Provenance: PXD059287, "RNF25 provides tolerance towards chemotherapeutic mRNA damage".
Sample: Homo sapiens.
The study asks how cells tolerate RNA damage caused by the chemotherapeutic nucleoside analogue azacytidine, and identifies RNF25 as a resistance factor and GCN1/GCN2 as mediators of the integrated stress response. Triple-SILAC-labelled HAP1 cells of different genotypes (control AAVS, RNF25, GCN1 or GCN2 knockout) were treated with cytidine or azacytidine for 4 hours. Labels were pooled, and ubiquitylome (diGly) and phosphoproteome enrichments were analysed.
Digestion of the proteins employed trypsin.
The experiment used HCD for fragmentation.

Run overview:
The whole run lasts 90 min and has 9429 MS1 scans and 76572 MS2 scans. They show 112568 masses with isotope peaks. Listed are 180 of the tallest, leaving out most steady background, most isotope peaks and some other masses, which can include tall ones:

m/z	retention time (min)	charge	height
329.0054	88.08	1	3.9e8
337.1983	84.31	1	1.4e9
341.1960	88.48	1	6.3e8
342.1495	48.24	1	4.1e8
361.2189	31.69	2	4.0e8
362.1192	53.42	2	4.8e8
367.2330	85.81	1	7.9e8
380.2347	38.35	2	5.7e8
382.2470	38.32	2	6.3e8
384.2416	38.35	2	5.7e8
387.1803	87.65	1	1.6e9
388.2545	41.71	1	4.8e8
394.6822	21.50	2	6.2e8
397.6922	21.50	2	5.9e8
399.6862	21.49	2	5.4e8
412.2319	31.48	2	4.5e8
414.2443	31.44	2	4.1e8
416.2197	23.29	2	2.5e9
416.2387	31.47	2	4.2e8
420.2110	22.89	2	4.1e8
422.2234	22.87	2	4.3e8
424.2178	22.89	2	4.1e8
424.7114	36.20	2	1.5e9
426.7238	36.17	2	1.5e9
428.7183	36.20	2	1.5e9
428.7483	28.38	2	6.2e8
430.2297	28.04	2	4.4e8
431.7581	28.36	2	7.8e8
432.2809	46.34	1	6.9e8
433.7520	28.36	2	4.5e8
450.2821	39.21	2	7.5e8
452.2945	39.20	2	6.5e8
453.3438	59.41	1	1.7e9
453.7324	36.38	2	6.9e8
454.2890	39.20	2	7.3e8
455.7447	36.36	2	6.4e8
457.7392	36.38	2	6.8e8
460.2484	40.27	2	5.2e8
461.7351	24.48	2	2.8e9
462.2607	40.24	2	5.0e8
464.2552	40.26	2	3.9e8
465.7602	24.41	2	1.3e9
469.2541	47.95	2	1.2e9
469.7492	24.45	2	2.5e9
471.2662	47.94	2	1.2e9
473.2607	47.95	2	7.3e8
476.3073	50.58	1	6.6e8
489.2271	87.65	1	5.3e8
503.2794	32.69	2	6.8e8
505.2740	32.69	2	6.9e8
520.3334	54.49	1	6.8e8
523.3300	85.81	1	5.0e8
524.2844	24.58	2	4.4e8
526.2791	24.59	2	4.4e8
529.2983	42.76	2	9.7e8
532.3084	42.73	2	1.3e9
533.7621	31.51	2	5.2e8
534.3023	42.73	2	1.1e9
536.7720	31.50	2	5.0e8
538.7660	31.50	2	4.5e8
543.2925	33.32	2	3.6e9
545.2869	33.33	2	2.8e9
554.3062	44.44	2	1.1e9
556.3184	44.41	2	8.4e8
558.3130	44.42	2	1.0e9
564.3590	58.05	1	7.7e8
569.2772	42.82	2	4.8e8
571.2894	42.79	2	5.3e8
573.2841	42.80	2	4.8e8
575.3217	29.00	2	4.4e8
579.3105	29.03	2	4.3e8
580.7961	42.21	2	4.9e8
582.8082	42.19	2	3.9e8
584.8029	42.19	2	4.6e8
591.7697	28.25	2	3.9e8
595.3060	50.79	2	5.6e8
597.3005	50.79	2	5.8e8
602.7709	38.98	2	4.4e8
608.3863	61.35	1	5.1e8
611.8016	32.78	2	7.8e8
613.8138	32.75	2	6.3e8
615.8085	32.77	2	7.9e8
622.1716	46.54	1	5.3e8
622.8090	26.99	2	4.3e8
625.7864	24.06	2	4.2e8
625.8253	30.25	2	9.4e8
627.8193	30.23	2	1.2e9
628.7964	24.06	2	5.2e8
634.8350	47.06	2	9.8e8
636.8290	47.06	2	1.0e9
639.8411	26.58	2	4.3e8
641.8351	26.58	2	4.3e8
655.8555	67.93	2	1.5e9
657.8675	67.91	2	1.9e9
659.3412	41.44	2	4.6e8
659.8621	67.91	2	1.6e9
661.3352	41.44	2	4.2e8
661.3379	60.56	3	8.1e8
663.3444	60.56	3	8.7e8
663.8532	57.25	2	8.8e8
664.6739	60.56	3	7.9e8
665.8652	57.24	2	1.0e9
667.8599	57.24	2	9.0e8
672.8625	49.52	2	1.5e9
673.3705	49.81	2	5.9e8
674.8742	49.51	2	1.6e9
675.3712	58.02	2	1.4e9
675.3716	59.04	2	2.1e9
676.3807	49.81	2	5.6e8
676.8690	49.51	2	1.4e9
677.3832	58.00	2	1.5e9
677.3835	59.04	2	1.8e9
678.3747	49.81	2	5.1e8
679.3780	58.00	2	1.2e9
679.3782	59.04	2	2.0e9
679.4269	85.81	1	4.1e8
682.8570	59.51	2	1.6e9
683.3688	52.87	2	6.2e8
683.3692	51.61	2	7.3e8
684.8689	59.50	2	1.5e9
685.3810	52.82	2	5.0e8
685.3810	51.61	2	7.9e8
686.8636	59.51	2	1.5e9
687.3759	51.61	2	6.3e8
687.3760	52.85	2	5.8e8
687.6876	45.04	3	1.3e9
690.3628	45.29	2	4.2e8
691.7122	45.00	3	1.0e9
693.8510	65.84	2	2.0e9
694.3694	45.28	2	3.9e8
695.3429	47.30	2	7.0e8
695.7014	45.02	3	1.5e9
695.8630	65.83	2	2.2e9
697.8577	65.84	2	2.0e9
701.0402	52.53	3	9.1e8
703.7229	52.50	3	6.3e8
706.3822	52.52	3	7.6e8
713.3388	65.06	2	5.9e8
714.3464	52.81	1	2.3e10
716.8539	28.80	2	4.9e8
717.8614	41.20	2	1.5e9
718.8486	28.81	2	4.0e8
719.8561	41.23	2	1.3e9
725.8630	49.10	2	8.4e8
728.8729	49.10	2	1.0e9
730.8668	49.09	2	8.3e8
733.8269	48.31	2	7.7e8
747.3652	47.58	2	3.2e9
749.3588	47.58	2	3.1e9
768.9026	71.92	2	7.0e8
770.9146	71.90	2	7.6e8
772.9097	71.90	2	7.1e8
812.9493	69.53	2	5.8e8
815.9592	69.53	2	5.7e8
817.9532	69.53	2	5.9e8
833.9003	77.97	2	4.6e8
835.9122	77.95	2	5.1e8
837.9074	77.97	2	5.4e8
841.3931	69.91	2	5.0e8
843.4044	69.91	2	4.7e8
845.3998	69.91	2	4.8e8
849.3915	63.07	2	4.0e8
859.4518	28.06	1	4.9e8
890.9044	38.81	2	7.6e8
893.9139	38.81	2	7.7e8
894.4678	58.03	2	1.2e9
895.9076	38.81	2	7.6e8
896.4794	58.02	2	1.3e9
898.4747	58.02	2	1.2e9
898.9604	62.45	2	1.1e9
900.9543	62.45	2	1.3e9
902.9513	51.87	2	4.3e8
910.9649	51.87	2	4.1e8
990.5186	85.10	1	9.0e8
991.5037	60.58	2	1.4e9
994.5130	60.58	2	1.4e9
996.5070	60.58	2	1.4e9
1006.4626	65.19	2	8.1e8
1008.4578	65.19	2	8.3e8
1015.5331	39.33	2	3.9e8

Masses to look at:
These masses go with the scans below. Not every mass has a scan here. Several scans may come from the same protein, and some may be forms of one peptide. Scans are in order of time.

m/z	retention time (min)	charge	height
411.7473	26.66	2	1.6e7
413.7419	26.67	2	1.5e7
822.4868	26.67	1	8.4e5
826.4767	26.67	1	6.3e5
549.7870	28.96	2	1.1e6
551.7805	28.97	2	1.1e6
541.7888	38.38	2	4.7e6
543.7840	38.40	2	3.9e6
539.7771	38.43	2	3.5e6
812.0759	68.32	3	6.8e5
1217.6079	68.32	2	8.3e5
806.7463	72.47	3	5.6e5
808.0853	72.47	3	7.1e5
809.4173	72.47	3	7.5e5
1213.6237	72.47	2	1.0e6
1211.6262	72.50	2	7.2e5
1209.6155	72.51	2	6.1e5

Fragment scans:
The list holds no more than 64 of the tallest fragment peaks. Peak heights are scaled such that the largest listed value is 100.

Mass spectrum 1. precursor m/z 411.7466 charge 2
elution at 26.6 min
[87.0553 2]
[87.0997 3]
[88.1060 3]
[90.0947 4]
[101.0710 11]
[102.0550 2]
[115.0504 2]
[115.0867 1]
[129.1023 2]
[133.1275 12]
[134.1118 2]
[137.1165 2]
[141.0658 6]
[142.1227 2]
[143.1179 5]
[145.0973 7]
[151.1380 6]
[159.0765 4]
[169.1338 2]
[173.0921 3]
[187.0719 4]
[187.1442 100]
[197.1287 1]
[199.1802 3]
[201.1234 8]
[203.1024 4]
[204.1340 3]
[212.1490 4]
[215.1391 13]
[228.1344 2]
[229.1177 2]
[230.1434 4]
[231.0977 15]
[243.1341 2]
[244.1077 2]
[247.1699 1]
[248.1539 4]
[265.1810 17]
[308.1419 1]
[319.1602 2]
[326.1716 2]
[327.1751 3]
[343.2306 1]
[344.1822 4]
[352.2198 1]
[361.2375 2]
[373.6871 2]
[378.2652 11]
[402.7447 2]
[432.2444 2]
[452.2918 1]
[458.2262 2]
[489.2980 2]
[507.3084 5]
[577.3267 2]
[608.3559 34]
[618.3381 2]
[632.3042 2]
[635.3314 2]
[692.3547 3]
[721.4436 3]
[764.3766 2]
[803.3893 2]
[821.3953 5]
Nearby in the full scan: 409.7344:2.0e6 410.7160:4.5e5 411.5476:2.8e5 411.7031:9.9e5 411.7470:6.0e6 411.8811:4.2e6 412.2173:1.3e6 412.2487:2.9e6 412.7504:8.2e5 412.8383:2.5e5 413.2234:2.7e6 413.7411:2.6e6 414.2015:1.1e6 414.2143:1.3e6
Explained peaks: 187.14 a2, 608.36 y5, 265.18 y2, 231.10 TE internal, 215.14 b2, 133.13 y1-H2O, 378.27 y3, 151.14 y1, 507.31 y4, 248.15 y2-NH3, 344.18 LTE internal, 203.10 TE-CO internal, 721.44 y6, 87.06 immonium N, 489.30 y4-H2O, 134.11 y1-NH3, 228.13 LN internal, 402.74 precursor-H2O(2+), 102.06 immonium E, 458.23 TELN internal, 243.13 EL internal, 326.17 LTE-H2O internal, 361.24 y3-NH3, 352.22 y6-H2O(2+), 247.17 y2-H2O, 197.13 b2-H2O
Candidate peptides:
  TLTELNK[+4.0251] 99%
Protein: Synaptosomal-associated protein 23 (SNAP23, O00161)

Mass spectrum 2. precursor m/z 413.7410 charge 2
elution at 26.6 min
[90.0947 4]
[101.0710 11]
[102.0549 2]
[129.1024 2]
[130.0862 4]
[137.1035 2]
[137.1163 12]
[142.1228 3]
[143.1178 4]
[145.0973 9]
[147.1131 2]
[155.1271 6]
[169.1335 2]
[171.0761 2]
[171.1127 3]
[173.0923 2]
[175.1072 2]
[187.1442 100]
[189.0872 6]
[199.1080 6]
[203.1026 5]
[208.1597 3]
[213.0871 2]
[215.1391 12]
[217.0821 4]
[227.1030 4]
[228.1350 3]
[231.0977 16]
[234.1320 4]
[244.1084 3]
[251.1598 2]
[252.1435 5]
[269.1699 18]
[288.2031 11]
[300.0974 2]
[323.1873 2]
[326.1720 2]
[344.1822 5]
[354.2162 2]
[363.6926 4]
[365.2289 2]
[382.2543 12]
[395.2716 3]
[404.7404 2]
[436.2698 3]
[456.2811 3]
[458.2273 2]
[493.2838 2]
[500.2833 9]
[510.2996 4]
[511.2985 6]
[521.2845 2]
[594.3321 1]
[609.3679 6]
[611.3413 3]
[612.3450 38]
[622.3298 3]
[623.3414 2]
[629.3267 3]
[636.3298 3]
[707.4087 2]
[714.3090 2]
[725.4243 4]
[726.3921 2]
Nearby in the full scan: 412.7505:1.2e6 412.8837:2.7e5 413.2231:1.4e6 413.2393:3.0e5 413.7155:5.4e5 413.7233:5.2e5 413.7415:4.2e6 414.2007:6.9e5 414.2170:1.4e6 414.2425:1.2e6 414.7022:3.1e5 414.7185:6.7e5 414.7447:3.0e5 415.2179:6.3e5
Against scan 1, the neutral mass is about 3.99 Da heavier. The peaks in common include that scan's b2. Shifted by that mass: scan 1's y1 to 155.13, y2 to 269.17, y3 to 382.25, y4 to 511.30, y5 to 612.35.
Explained peaks: 187.14 a2, 612.35 y5, 269.17 y2, 231.10 TE internal, 382.25 y3, 137.12 y1-H2O, 215.14 b2, 511.30 y4, 155.13 y1, 203.10 TE-CO internal, 344.18 LTE internal, 252.14 y2-NH3, 725.42 y6, 228.14 LN internal, 404.74 precursor-H2O(2+), 493.28 y4-H2O, 365.23 y3-NH3, 251.16 y2-H2O, 102.05 immonium E, 458.23 TELN internal, 213.09 TE-H2O internal, 354.22 y6-H2O(2+), 326.17 LTE-H2O internal, 594.33 y5-H2O
Candidate peptides:
  TLTELNK[+8.0142] 99%
Protein: Synaptosomal-associated protein 23 (SNAP23, O00161)

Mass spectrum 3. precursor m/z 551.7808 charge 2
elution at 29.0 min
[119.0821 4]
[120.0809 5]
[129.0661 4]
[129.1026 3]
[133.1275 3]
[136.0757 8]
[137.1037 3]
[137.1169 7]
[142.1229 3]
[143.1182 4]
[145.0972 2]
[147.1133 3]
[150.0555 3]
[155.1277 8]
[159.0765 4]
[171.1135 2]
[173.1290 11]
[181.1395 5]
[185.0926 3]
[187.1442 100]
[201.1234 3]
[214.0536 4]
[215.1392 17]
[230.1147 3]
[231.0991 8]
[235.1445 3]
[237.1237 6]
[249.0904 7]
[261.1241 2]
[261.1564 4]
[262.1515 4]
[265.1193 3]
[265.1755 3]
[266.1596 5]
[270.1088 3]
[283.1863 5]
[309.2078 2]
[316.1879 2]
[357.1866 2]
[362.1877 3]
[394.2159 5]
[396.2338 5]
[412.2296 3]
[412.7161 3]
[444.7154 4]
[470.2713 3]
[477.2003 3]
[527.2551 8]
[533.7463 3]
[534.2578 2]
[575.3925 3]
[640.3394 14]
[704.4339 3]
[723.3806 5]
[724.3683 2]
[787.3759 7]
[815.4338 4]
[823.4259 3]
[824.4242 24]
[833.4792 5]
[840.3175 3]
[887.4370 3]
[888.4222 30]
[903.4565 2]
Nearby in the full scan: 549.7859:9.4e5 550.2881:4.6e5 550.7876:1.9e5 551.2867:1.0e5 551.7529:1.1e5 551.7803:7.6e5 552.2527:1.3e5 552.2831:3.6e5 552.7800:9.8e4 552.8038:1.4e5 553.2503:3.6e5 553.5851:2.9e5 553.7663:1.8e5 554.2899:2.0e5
Explained peaks: 187.14 a2, 888.42 y7, 824.42 y7-CH4SO, 215.14 b2, 640.34 y5, 155.13 y1, 527.26 y4, 249.09 TM[+15.9949] internal, 137.12 y1-H2O, 787.38 y6, 283.19 y2, 394.22 y3-H2O, 266.16 y2-NH3, 723.38 y6-CH4SO, 444.72 y7(2+), 412.23 y3, 265.18 y2-H2O, 477.20 TM[+15.9949]LD internal, 412.72 y7-CH4SO(2+), 316.19 b3
Candidate peptides:
  TITM[+15.9949]LDEQK[+8.0142] 99%
Protein: Synaptosomal-associated protein 23 (SNAP23, O00161)

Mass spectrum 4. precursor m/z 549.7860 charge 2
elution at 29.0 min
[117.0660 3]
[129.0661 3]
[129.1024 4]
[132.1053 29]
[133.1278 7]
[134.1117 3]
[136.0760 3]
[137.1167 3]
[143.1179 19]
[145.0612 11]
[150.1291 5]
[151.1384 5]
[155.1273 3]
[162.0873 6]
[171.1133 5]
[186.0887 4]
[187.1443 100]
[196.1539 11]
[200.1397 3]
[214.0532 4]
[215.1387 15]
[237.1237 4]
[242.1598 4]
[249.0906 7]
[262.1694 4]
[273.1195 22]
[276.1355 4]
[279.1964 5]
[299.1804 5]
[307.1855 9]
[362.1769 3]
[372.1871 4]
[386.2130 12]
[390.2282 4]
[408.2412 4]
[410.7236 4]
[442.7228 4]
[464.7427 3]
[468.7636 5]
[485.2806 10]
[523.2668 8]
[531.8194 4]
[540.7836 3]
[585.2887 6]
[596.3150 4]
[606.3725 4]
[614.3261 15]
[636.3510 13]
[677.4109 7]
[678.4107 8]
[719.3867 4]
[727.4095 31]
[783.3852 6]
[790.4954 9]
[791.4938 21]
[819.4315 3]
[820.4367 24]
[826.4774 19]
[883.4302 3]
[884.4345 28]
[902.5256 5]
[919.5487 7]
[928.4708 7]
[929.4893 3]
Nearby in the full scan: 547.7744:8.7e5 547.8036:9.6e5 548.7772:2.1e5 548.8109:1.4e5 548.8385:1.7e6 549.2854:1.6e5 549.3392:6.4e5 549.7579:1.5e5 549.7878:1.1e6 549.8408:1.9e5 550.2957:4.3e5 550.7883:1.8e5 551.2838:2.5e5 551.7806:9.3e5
Compared with scan 3, the neutral mass is about 3.99 Da lighter. The peaks in common include scan 3's b2. Shifted by that mass: that scan's y1 to 151.14, y2 to 279.20, y3 to 408.24, y4 to 523.27, y5 to 636.35.
Explained peaks: 187.14 a2, 884.43 y7, 820.44 y7-CH4SO, 215.14 b2, 636.35 y5, 523.27 y4, 133.13 y1-H2O, 783.39 y6, 279.20 y2, 151.14 y1, 410.72 y7-CH4SO(2+), 719.39 y6-CH4SO, 262.17 y2-NH3, 408.24 y3, 390.23 y3-H2O, 442.72 y7(2+), 540.78 precursor-H2O(2+), 134.11 y1-NH3, 362.18 ITM[+15.9949] internal
Candidate peptides:
  TITM[+15.9949]LDEQK[+4.0251] 99%
Protein: Synaptosomal-associated protein 23 (SNAP23, O00161)

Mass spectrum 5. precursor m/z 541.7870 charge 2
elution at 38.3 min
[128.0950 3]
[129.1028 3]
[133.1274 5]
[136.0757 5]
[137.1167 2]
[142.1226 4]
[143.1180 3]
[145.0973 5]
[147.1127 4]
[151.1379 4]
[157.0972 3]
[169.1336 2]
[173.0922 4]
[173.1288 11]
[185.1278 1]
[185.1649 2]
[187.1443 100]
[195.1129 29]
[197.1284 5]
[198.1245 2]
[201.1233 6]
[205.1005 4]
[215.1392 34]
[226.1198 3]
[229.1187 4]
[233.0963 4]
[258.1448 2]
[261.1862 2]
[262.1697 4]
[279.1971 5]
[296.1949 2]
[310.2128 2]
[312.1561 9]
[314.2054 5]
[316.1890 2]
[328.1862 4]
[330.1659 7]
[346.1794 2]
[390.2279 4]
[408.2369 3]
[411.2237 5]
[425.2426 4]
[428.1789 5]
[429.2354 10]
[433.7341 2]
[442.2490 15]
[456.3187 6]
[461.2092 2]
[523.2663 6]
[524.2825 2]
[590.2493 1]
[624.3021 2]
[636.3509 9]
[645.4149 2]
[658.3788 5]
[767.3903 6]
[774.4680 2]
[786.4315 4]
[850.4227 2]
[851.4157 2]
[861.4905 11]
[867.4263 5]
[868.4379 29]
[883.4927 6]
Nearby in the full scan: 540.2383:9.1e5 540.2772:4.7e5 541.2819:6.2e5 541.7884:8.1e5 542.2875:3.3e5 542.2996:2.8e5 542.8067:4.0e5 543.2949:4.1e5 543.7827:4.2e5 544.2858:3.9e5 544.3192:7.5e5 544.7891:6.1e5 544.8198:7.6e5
Compared with scan 4, the neutral mass is about 16.00 Da lighter. The peaks in common include that scan's b2, y1, y2, y3, y4 and y5. Shifted by that mass: that scan's y6 to 767.39, y7 to 868.44.
Explained peaks: 187.14 a2, 215.14 b2, 868.44 y7, 636.35 y5, 201.12 LD-CO internal, 523.27 y4, 767.39 y6, 197.13 b2-H2O, 133.13 y1-H2O, 279.20 y2, 205.10 TM-CO internal, 151.14 y1, 262.17 y2-NH3, 229.12 LD internal, 233.10 TM internal, 390.23 y3-H2O, 408.24 y3, 316.19 b3, 851.42 y7-NH3, 346.18 ITM internal, 261.19 y2-H2O, 850.42 y7-H2O, 461.21 TMLD internal
Candidate peptides:
  TITMLDEQK[+4.0251] 99%
Protein: Synaptosomal-associated protein 23 (SNAP23, O00161)

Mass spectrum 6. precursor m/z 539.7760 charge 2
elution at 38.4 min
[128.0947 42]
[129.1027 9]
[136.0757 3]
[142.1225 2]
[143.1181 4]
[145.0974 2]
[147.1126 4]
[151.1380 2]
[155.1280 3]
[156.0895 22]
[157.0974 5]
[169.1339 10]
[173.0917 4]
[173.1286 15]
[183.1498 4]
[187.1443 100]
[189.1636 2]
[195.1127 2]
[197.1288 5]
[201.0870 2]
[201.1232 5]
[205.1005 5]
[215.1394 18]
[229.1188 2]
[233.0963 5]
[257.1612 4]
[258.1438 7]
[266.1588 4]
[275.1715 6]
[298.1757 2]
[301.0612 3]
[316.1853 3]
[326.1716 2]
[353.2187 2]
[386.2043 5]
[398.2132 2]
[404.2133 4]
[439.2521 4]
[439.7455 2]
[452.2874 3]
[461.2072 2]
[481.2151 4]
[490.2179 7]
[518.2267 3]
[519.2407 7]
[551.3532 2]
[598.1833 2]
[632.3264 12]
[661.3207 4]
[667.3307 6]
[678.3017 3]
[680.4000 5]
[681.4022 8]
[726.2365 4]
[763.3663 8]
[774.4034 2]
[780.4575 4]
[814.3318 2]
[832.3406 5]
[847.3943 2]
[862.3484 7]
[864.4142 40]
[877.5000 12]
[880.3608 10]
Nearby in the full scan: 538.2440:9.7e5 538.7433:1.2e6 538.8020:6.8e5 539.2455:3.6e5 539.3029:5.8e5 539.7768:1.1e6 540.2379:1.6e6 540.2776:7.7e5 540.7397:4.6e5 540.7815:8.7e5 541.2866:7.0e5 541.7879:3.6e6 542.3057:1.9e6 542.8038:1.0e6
Against scan 5, the neutral mass is about 4.02 Da lighter. Recurring here: scan 5's b2 and b3. Shifted by that mass: that scan's y1 to 147.11, y2 to 275.17, y3 to 404.21, y4 to 519.24, y5 to 632.33.
Explained peaks: 187.14 a2, 864.41 y7, 215.14 b2, 632.33 y5, 129.10 y1-H2O, 763.37 y6, 258.14 y2-NH3, 519.24 y4, 275.17 y2, 233.10 TM internal, 205.10 TM-CO internal, 201.12 LD-CO internal, 197.13 b2-H2O, 386.20 y3-H2O, 404.21 y3, 257.16 y2-H2O, 147.11 y1, 316.19 b3, 298.18 b3-H2O, 461.21 TMLD internal, 847.39 y7-NH3, 229.12 LD internal
Candidate peptides:
  TITMLDEQK 99%
Protein: Synaptosomal-associated protein 23 (SNAP23, O00161)

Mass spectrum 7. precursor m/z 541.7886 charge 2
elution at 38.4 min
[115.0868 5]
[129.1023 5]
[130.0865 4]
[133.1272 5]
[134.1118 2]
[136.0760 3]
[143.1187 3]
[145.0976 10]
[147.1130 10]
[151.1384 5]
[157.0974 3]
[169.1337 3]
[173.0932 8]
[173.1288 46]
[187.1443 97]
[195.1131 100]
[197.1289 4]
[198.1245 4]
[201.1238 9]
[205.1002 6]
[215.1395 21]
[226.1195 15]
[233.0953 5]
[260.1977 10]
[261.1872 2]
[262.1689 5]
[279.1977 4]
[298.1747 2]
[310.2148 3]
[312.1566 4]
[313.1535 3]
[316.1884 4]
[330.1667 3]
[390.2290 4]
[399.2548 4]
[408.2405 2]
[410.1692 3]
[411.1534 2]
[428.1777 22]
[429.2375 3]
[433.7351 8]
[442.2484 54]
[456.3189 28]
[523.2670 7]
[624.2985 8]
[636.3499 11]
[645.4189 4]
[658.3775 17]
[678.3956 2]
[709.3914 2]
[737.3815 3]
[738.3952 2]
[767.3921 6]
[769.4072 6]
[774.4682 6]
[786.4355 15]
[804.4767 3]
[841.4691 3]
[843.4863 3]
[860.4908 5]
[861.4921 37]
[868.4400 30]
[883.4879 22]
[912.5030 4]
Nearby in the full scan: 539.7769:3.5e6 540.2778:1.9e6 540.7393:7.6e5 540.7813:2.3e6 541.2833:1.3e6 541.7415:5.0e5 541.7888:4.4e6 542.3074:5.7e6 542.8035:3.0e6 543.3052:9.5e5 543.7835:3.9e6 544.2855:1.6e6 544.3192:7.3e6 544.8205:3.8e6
The same precursor as scan 5 and at about the same time. The peaks in common include that scan's b3, y1, y2, y3, y4, y5, y6 and y7.
Explained peaks: 187.14 a2, 868.44 y7, 215.14 b2, 636.35 y5, 523.27 y4, 767.39 y6, 262.17 y2-NH3, 151.14 y1, 133.13 y1-H2O, 279.20 y2, 316.19 b3, 197.13 b2-H2O, 390.23 y3-H2O, 408.24 y3, 298.17 b3-H2O, 134.11 y1-NH3, 261.19 y2-H2O
Candidate peptides:
  TITMLDEQK[+4.0251] 99%
Protein: Synaptosomal-associated protein 23 (SNAP23, O00161)

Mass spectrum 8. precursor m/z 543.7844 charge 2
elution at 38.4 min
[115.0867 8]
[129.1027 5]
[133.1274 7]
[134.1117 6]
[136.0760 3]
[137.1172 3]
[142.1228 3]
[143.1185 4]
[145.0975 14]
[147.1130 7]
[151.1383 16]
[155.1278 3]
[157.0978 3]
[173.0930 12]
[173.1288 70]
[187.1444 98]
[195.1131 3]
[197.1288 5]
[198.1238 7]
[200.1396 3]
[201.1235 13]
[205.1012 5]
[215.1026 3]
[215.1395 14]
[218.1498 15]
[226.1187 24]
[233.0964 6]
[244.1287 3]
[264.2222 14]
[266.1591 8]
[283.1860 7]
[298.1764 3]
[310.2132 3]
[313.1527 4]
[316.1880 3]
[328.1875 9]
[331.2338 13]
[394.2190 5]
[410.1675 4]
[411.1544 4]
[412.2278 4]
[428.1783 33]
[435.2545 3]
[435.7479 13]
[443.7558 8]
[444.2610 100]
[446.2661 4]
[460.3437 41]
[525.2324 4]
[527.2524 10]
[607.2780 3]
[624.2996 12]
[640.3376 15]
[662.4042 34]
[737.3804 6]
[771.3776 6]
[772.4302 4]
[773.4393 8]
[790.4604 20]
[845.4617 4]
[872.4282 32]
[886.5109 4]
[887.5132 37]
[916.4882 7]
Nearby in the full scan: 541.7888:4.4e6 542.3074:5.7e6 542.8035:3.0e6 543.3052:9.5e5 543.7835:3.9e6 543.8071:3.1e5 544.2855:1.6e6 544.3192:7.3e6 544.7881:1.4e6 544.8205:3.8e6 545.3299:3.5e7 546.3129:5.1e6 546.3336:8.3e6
Against scan 6, this peptide measures about 8.02 Da heavier. The peaks in common include that scan's b2 and b3. Moved by the same mass: that scan's y1 to 155.13, y2 to 283.19, y3 to 412.23, y4 to 527.25, y5 to 640.34.
Explained peaks: 187.14 a2, 872.43 y7, 640.34 y5, 215.14 b2, 527.25 y4, 266.16 y2-NH3, 283.19 y2, 771.38 y6, 197.13 b2-H2O, 394.22 y3-H2O, 412.23 y3, 137.12 y1-H2O, 155.13 y1, 298.18 b3-H2O, 316.19 b3
Candidate peptides:
  TITMLDEQK[+8.0142] 99%
Protein: Synaptosomal-associated protein 23 (SNAP23, O00161)

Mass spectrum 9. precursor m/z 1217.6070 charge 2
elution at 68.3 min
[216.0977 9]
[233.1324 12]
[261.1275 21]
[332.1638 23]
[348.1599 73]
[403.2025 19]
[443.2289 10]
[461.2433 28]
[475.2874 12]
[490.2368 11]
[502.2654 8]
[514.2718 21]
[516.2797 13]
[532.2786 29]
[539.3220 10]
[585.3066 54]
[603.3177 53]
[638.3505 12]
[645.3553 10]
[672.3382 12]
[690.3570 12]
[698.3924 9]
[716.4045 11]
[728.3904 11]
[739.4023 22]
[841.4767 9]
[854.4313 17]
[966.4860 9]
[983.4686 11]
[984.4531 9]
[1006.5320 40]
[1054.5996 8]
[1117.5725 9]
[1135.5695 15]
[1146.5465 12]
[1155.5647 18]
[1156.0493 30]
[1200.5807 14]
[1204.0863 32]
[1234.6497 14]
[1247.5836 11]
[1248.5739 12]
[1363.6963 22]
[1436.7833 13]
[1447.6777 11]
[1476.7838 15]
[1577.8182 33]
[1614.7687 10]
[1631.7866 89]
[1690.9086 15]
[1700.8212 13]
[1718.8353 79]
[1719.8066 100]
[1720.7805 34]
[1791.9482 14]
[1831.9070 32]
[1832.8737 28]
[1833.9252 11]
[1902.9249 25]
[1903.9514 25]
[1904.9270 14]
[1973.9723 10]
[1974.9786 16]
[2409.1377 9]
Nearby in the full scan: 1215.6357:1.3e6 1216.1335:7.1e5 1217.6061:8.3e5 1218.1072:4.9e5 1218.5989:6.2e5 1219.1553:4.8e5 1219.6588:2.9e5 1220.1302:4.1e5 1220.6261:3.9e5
Explained peaks: 1631.79 y14, 1718.84 y15, 348.16 b3, 585.31 b6-H2O, 603.32 b6, 1831.91 y16, 532.28 b5, 461.24 b4, 1902.92 y17, 332.16 M[+15.9949]IA internal, 739.40 y6, 261.13 M[+15.9949]I internal, 514.27 b5-H2O, 403.20 M[+15.9949]IAA internal, 854.43 y7, 1974.98 y18+i, 1700.82 y15-H2O, 1146.55 y9, 475.29 y4, 233.13 M[+15.9949]I-CO internal, 638.35 y5, 716.40 b7, 1247.58 y10, 983.47 y8, 1447.68 y12, 443.23 b4-H2O, 539.32 b6-CH4SO, 1973.97 y18, 1614.77 y14-NH3, 216.10 NT internal, 698.39 b7-H2O
Candidate peptides:
  TVM[+15.9949]IAAISPSSLTYEDTYNTLK 99%
Protein: Kinesin-like protein KIF18B (KIF18B, Q86Y91)

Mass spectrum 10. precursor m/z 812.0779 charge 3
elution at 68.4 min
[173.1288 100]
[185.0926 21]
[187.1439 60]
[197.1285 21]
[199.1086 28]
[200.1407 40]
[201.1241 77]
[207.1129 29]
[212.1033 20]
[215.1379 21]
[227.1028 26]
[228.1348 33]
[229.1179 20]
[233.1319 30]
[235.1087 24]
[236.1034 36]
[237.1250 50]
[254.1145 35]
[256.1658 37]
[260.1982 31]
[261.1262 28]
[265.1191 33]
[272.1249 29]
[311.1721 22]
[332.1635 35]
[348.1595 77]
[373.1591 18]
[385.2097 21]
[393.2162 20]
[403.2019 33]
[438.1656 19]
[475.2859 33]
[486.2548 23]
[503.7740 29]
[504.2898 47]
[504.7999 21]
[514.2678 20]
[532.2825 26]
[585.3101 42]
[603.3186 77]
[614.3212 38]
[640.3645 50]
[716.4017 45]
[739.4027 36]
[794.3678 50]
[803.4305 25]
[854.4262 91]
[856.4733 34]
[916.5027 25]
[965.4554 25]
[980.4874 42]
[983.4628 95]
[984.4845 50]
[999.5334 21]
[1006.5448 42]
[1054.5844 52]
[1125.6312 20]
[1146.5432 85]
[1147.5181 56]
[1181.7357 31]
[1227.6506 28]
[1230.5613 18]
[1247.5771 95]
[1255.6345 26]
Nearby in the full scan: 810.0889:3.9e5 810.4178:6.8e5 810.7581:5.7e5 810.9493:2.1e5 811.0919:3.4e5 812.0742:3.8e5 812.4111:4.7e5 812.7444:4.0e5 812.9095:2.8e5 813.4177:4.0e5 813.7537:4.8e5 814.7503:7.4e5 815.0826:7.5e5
Same neutral mass as scan 9, in a different charge state and at about the same time. The peaks in common include that scan's b6, b7, y4, y6, y7, y8, y9 and y10.
Explained peaks: 173.13 a2, 1247.58 y10, 983.46 y8, 854.43 y7, 1146.54 y9, 603.32 b6, 201.12 b2, 348.16 b3, 187.14 LT-CO internal, 237.13 TY-CO internal, 504.29 a5, 716.40 b7, 585.31 b6-H2O, 256.17 IAA internal, 739.40 y6, 332.16 M[+15.9949]IA internal, 254.11 SPS-H2O internal, 475.29 y4, 403.20 M[+15.9949]IAA internal, 265.12 TY internal, 260.20 y2, 233.13 M[+15.9949]I-CO internal, 272.12 SPS internal, 261.13 M[+15.9949]I internal, 532.28 b5, 965.46 y8-H2O, 803.43 b8, 486.25 PSSLT internal, 185.09 SP internal, 215.14 LT internal, 197.13 LT-H2O internal, 385.21 ISPS internal, 514.27 b5-H2O, 1230.56 y10-NH3
Candidate peptides:
  TVM[+15.9949]IAAISPSSLTYEDTYNTLK 99%
Protein: Kinesin-like protein KIF18B (KIF18B, Q86Y91)

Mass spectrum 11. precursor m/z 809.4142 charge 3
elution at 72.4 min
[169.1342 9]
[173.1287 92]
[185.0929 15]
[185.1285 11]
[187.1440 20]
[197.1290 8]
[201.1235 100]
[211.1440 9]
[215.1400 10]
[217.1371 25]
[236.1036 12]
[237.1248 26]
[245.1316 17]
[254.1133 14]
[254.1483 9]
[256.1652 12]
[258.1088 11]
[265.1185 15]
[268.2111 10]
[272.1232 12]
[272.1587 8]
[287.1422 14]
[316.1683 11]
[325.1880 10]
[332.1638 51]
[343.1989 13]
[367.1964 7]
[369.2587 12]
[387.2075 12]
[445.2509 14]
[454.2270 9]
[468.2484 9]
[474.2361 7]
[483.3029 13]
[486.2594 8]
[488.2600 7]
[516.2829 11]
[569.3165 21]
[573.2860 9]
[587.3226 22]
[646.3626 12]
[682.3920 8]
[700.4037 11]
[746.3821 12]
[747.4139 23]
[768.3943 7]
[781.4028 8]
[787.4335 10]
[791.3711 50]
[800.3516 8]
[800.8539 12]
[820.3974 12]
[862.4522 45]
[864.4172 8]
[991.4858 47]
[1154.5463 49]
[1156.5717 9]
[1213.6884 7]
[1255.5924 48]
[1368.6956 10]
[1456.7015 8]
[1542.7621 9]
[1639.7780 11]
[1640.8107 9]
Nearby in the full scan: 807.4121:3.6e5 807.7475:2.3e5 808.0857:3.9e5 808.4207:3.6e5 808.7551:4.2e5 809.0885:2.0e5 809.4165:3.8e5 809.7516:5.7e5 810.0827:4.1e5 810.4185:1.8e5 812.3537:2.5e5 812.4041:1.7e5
Explained peaks: 201.12 b2, 173.13 a2, 332.16 b3, 1154.55 y9, 1255.59 y10, 991.49 y8, 862.45 y7, 237.12 TY-CO internal, 217.14 MI-CO internal, 747.41 y6, 587.32 b6, 569.32 b6-H2O, 187.14 LT-CO internal, 245.13 MI internal, 265.12 TY internal, 185.09 SP internal, 254.11 SPS-H2O internal, 445.25 b4, 343.20 AAIS internal, 483.30 y4, 256.17 IAA internal, 646.36 y5, 820.40 y14(2+), 272.12 SPS internal, 369.26 y3, 387.21 MIAA internal, 185.13 IA internal, 516.28 b5, 700.40 b7, 1639.78 y14, 316.17 MIA internal, 268.21 y2, 215.14 LT internal, 787.43 b8, 1368.70 y11, 254.15 AIS-H2O internal, 1542.76 y13, 486.26 PSSLT internal, 197.13 LT-H2O internal, 272.16 AIS internal, 682.39 b7-H2O
Candidate peptides:
  TVMIAAISPSSLTYEDTYNTLK[+8.0142] 99%
Protein: Kinesin-like protein KIF18B (KIF18B, Q86Y91)

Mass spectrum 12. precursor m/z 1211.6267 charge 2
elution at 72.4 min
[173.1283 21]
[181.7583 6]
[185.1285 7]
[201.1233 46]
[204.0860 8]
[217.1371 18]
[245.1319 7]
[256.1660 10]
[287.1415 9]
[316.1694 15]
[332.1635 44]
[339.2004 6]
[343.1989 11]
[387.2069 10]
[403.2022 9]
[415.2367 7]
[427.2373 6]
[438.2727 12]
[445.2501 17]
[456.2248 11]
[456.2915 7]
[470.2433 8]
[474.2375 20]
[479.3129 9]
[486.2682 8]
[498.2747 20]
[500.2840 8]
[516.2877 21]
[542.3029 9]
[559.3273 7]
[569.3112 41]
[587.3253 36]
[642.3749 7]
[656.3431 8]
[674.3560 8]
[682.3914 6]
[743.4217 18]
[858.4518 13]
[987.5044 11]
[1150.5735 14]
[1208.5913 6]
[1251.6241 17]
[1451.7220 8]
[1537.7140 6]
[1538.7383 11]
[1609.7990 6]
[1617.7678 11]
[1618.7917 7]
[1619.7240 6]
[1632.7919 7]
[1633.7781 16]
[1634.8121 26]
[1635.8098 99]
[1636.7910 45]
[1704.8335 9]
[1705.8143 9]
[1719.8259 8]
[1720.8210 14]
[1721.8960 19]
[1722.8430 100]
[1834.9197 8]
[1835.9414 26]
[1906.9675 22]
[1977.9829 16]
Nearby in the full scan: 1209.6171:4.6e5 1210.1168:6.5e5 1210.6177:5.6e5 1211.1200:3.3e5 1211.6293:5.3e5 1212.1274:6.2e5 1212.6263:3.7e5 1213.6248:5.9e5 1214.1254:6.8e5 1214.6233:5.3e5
Compared with scan 11, this peptide measures about 3.98 Da lighter. Recurring here: scan 11's b2, b3, b4, b5 and b6. Shifted by that mass: scan 11's y4 to 479.31, y5 to 642.37, y6 to 743.42, y7 to 858.45, y8 to 987.50.
Explained peaks: 1722.84 y15, 1635.81 y14, 201.12 b2, 332.16 b3, 569.31 b6-H2O, 587.33 b6, 1835.94 y16, 1906.97 y17, 516.29 b5, 173.13 a2, 498.27 b5-H2O, 743.42 y6, 217.14 MI-CO internal, 445.25 b4, 1251.62 y10, 1977.98 y18, 316.17 MIA internal, 1150.57 y9, 858.45 y7, 987.50 y8, 343.20 AAIS internal, 1617.77 y14-H2O, 1538.74 y13, 387.21 MIAA internal, 256.17 IAA internal, 1705.81 y15-NH3, 479.31 y4, 1704.83 y15-H2O, 1451.72 y12, 559.33 a6, 642.37 y5, 245.13 MI internal, 185.13 IA internal, 415.24 VMIA internal, 1618.79 y14-NH3, 427.24 b4-H2O, 682.39 b7-H2O
Candidate peptides:
  TVMIAAISPSSLTYEDTYNTLK[+4.0251] 99%
Protein: Kinesin-like protein KIF18B (KIF18B, Q86Y91)

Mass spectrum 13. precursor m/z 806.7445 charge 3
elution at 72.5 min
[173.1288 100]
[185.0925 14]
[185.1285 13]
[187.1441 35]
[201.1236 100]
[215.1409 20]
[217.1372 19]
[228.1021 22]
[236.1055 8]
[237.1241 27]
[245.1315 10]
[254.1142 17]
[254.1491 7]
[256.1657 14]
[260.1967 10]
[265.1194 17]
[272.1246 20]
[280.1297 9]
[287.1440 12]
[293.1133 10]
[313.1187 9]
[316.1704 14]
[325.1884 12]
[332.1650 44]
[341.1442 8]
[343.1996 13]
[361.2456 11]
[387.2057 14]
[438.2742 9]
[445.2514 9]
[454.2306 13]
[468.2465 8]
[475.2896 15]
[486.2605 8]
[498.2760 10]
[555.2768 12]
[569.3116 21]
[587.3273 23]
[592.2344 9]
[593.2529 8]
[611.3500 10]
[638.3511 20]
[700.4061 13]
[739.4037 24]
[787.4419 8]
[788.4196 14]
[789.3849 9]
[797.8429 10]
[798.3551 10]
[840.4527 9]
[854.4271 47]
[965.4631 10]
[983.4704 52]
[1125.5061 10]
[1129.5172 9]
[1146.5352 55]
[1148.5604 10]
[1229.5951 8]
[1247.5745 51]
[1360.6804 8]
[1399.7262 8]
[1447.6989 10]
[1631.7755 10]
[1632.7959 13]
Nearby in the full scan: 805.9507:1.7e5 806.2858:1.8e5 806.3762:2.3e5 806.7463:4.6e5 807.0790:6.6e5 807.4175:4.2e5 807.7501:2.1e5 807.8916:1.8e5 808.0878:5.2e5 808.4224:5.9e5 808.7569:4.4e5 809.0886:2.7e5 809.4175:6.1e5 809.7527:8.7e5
Against scan 12, this peptide measures about 4.03 Da lighter. Shared peaks include that scan's b2, b3, b4 and b6. Moved by the same mass: that scan's y4 to 475.29, y5 to 638.35, y6 to 739.40, y7 to 854.43, y8 to 983.47.
Explained peaks: 173.13 a2, 201.12 b2, 1146.54 y9, 983.47 y8, 1247.57 y10, 854.43 y7, 332.17 b3, 187.14 LT-CO internal, 237.12 TY-CO internal, 739.40 y6, 587.33 b6, 569.31 b6-H2O, 215.14 LT internal, 638.35 y5, 272.12 SPS internal, 217.14 MI-CO internal, 265.12 TY internal, 254.11 SPS-H2O internal, 475.29 y4, 185.09 SP internal, 387.21 MIAA internal, 316.17 MIA internal, 256.17 IAA internal, 185.13 IA internal, 700.41 b7, 343.20 AAIS internal, 361.25 y3, 1631.78 y14, 1447.70 y12, 498.28 b5-H2O, 965.46 y8-H2O, 293.11 YE internal, 245.13 MI internal, 260.20 y2, 445.25 b4, 1129.52 y9-NH3, 1360.68 y11, 787.44 b8, 486.26 PSSLT internal
Candidate peptides:
  TVMIAAISPSSLTYEDTYNTLK 99%
Protein: Kinesin-like protein KIF18B (KIF18B, Q86Y91)

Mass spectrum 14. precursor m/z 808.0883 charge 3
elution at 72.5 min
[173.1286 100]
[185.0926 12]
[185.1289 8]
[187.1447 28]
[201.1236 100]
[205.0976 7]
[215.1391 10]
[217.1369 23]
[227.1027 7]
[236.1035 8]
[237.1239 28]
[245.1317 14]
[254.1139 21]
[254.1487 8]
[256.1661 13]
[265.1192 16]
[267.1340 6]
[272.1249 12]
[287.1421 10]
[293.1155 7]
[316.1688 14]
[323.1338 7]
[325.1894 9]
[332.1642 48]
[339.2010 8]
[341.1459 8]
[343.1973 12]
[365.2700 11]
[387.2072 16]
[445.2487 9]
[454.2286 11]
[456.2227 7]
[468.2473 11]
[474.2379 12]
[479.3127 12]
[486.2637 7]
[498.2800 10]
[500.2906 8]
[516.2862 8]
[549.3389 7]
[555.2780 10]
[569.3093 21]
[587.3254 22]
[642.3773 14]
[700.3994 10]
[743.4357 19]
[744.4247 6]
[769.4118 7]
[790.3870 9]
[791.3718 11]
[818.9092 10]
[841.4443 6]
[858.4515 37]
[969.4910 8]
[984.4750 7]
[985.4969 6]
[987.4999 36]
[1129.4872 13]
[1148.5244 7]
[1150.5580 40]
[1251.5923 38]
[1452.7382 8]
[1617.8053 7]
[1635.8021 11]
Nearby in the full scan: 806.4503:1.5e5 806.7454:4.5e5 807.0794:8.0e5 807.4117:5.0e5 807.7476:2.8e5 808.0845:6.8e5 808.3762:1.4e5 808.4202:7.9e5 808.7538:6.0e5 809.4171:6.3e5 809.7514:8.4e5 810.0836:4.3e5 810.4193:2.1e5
The same neutral mass as scan 12, at another charge and at about the same time. Shared peaks include that scan's b5, b6, y4, y5, y7, y8, y9 and y14.
Explained peaks: 173.13 a2, 201.12 b2, 332.16 b3, 1150.56 y9, 858.45 y7, 987.50 y8, 237.12 TY-CO internal, 187.14 LT-CO internal, 217.14 MI-CO internal, 587.33 b6, 569.31 b6-H2O, 254.11 SPS-H2O internal, 387.21 MIAA internal, 265.12 TY internal, 642.38 y5, 245.13 MI internal, 316.17 MIA internal, 256.17 IAA internal, 185.09 SP internal, 272.12 SPS internal, 343.20 AAIS internal, 479.31 y4, 365.27 y3, 1635.80 y14, 215.14 LT internal, 498.28 b5-H2O, 445.25 b4, 516.29 b5, 969.49 y8-H2O, 185.13 IA internal, 1617.81 y14-H2O, 293.12 YE internal
Candidate peptides:
  TVMIAAISPSSLTYEDTYNTLK[+4.0251] 99%
Protein: Kinesin-like protein KIF18B (KIF18B, Q86Y91)

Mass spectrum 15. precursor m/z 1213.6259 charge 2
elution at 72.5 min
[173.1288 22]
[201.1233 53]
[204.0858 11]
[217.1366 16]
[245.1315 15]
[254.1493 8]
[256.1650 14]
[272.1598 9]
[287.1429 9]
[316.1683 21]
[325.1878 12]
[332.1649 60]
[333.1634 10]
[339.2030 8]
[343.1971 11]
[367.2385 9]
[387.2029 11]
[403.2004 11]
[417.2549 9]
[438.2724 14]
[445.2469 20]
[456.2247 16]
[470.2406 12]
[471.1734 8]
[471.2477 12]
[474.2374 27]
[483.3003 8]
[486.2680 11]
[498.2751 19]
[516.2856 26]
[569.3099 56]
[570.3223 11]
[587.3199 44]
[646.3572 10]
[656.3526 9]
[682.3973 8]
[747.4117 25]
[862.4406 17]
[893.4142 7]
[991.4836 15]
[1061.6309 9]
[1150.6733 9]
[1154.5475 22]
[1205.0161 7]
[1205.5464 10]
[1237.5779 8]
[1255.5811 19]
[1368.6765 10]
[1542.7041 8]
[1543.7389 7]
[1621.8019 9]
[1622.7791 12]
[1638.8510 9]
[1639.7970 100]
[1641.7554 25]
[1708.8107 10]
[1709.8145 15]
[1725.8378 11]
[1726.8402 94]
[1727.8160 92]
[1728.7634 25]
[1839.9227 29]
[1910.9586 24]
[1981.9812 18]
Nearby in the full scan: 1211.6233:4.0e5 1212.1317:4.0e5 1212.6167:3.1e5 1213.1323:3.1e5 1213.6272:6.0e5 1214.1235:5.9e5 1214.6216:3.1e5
The same neutral mass as scan 11, in a different charge state and at about the same time. The peaks in common include that scan's y5, y6, y7, y8, y9, y10, y11 and y14.
Explained peaks: 1639.80 y14, 1726.84 y15, 332.16 b3, 569.31 b6-H2O, 201.12 b2, 587.32 b6, 1839.92 y16, 516.29 b5, 747.41 y6, 1910.96 y17, 1154.55 y9, 173.13 a2, 316.17 MIA internal, 445.25 b4, 498.28 b5-H2O, 1255.58 y10, 1981.98 y18, 862.44 y7, 217.14 MI-CO internal, 991.48 y8, 1709.81 y15-NH3, 245.13 MI internal, 256.17 IAA internal, 1622.78 y14-NH3, 343.20 AAIS internal, 646.36 y5, 1708.81 y15-H2O, 1368.68 y11, 272.16 AIS internal, 417.25 a4, 1621.80 y14-H2O, 254.15 AIS-H2O internal, 483.30 y4, 682.40 b7-H2O, 1237.58 y10-H2O
Candidate peptides:
  TVMIAAISPSSLTYEDTYNTLK[+8.0142] 99%
Protein: Kinesin-like protein KIF18B (KIF18B, Q86Y91)

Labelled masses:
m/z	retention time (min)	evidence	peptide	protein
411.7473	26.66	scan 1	TLTELNK[+4.0251]	SNAP23
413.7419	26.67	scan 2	TLTELNK[+8.0142]	SNAP23
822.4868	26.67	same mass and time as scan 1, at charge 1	TLTELNK[+4.0251]	SNAP23
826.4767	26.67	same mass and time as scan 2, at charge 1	TLTELNK[+8.0142]	SNAP23
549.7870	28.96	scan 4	TITM[+15.9949]LDEQK[+4.0251]	SNAP23
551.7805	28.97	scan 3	TITM[+15.9949]LDEQK[+8.0142]	SNAP23
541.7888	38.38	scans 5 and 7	TITMLDEQK[+4.0251]	SNAP23
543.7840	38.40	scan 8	TITMLDEQK[+8.0142]	SNAP23
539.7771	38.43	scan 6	TITMLDEQK	SNAP23
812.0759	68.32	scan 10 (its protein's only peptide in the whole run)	TVM[+15.9949]IAAISPSSLTYEDTYNTLK	KIF18B (rests on one peptide)
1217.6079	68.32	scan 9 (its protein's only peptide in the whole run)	TVM[+15.9949]IAAISPSSLTYEDTYNTLK	KIF18B (rests on one peptide)
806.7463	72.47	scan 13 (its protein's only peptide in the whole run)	TVMIAAISPSSLTYEDTYNTLK	KIF18B (rests on one peptide)
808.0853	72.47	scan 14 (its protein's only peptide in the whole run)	TVMIAAISPSSLTYEDTYNTLK[+4.0251]	KIF18B (rests on one peptide)
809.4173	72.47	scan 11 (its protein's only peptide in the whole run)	TVMIAAISPSSLTYEDTYNTLK[+8.0142]	KIF18B (rests on one peptide)
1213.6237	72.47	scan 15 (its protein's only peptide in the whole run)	TVMIAAISPSSLTYEDTYNTLK[+8.0142]	KIF18B (rests on one peptide)
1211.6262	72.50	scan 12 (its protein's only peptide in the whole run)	TVMIAAISPSSLTYEDTYNTLK[+4.0251]	KIF18B (rests on one peptide)
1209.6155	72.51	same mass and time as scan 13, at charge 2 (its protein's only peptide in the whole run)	TVMIAAISPSSLTYEDTYNTLK	KIF18B (rests on one peptide)

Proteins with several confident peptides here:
- Scans 1, 2, 3, 4, 5, 6, 7 and 8: 2 peptides of Synaptosomal-associated protein 23 (SNAP23, O00161). These scans cover residues 41-49 and 72-78 of its 211 residues.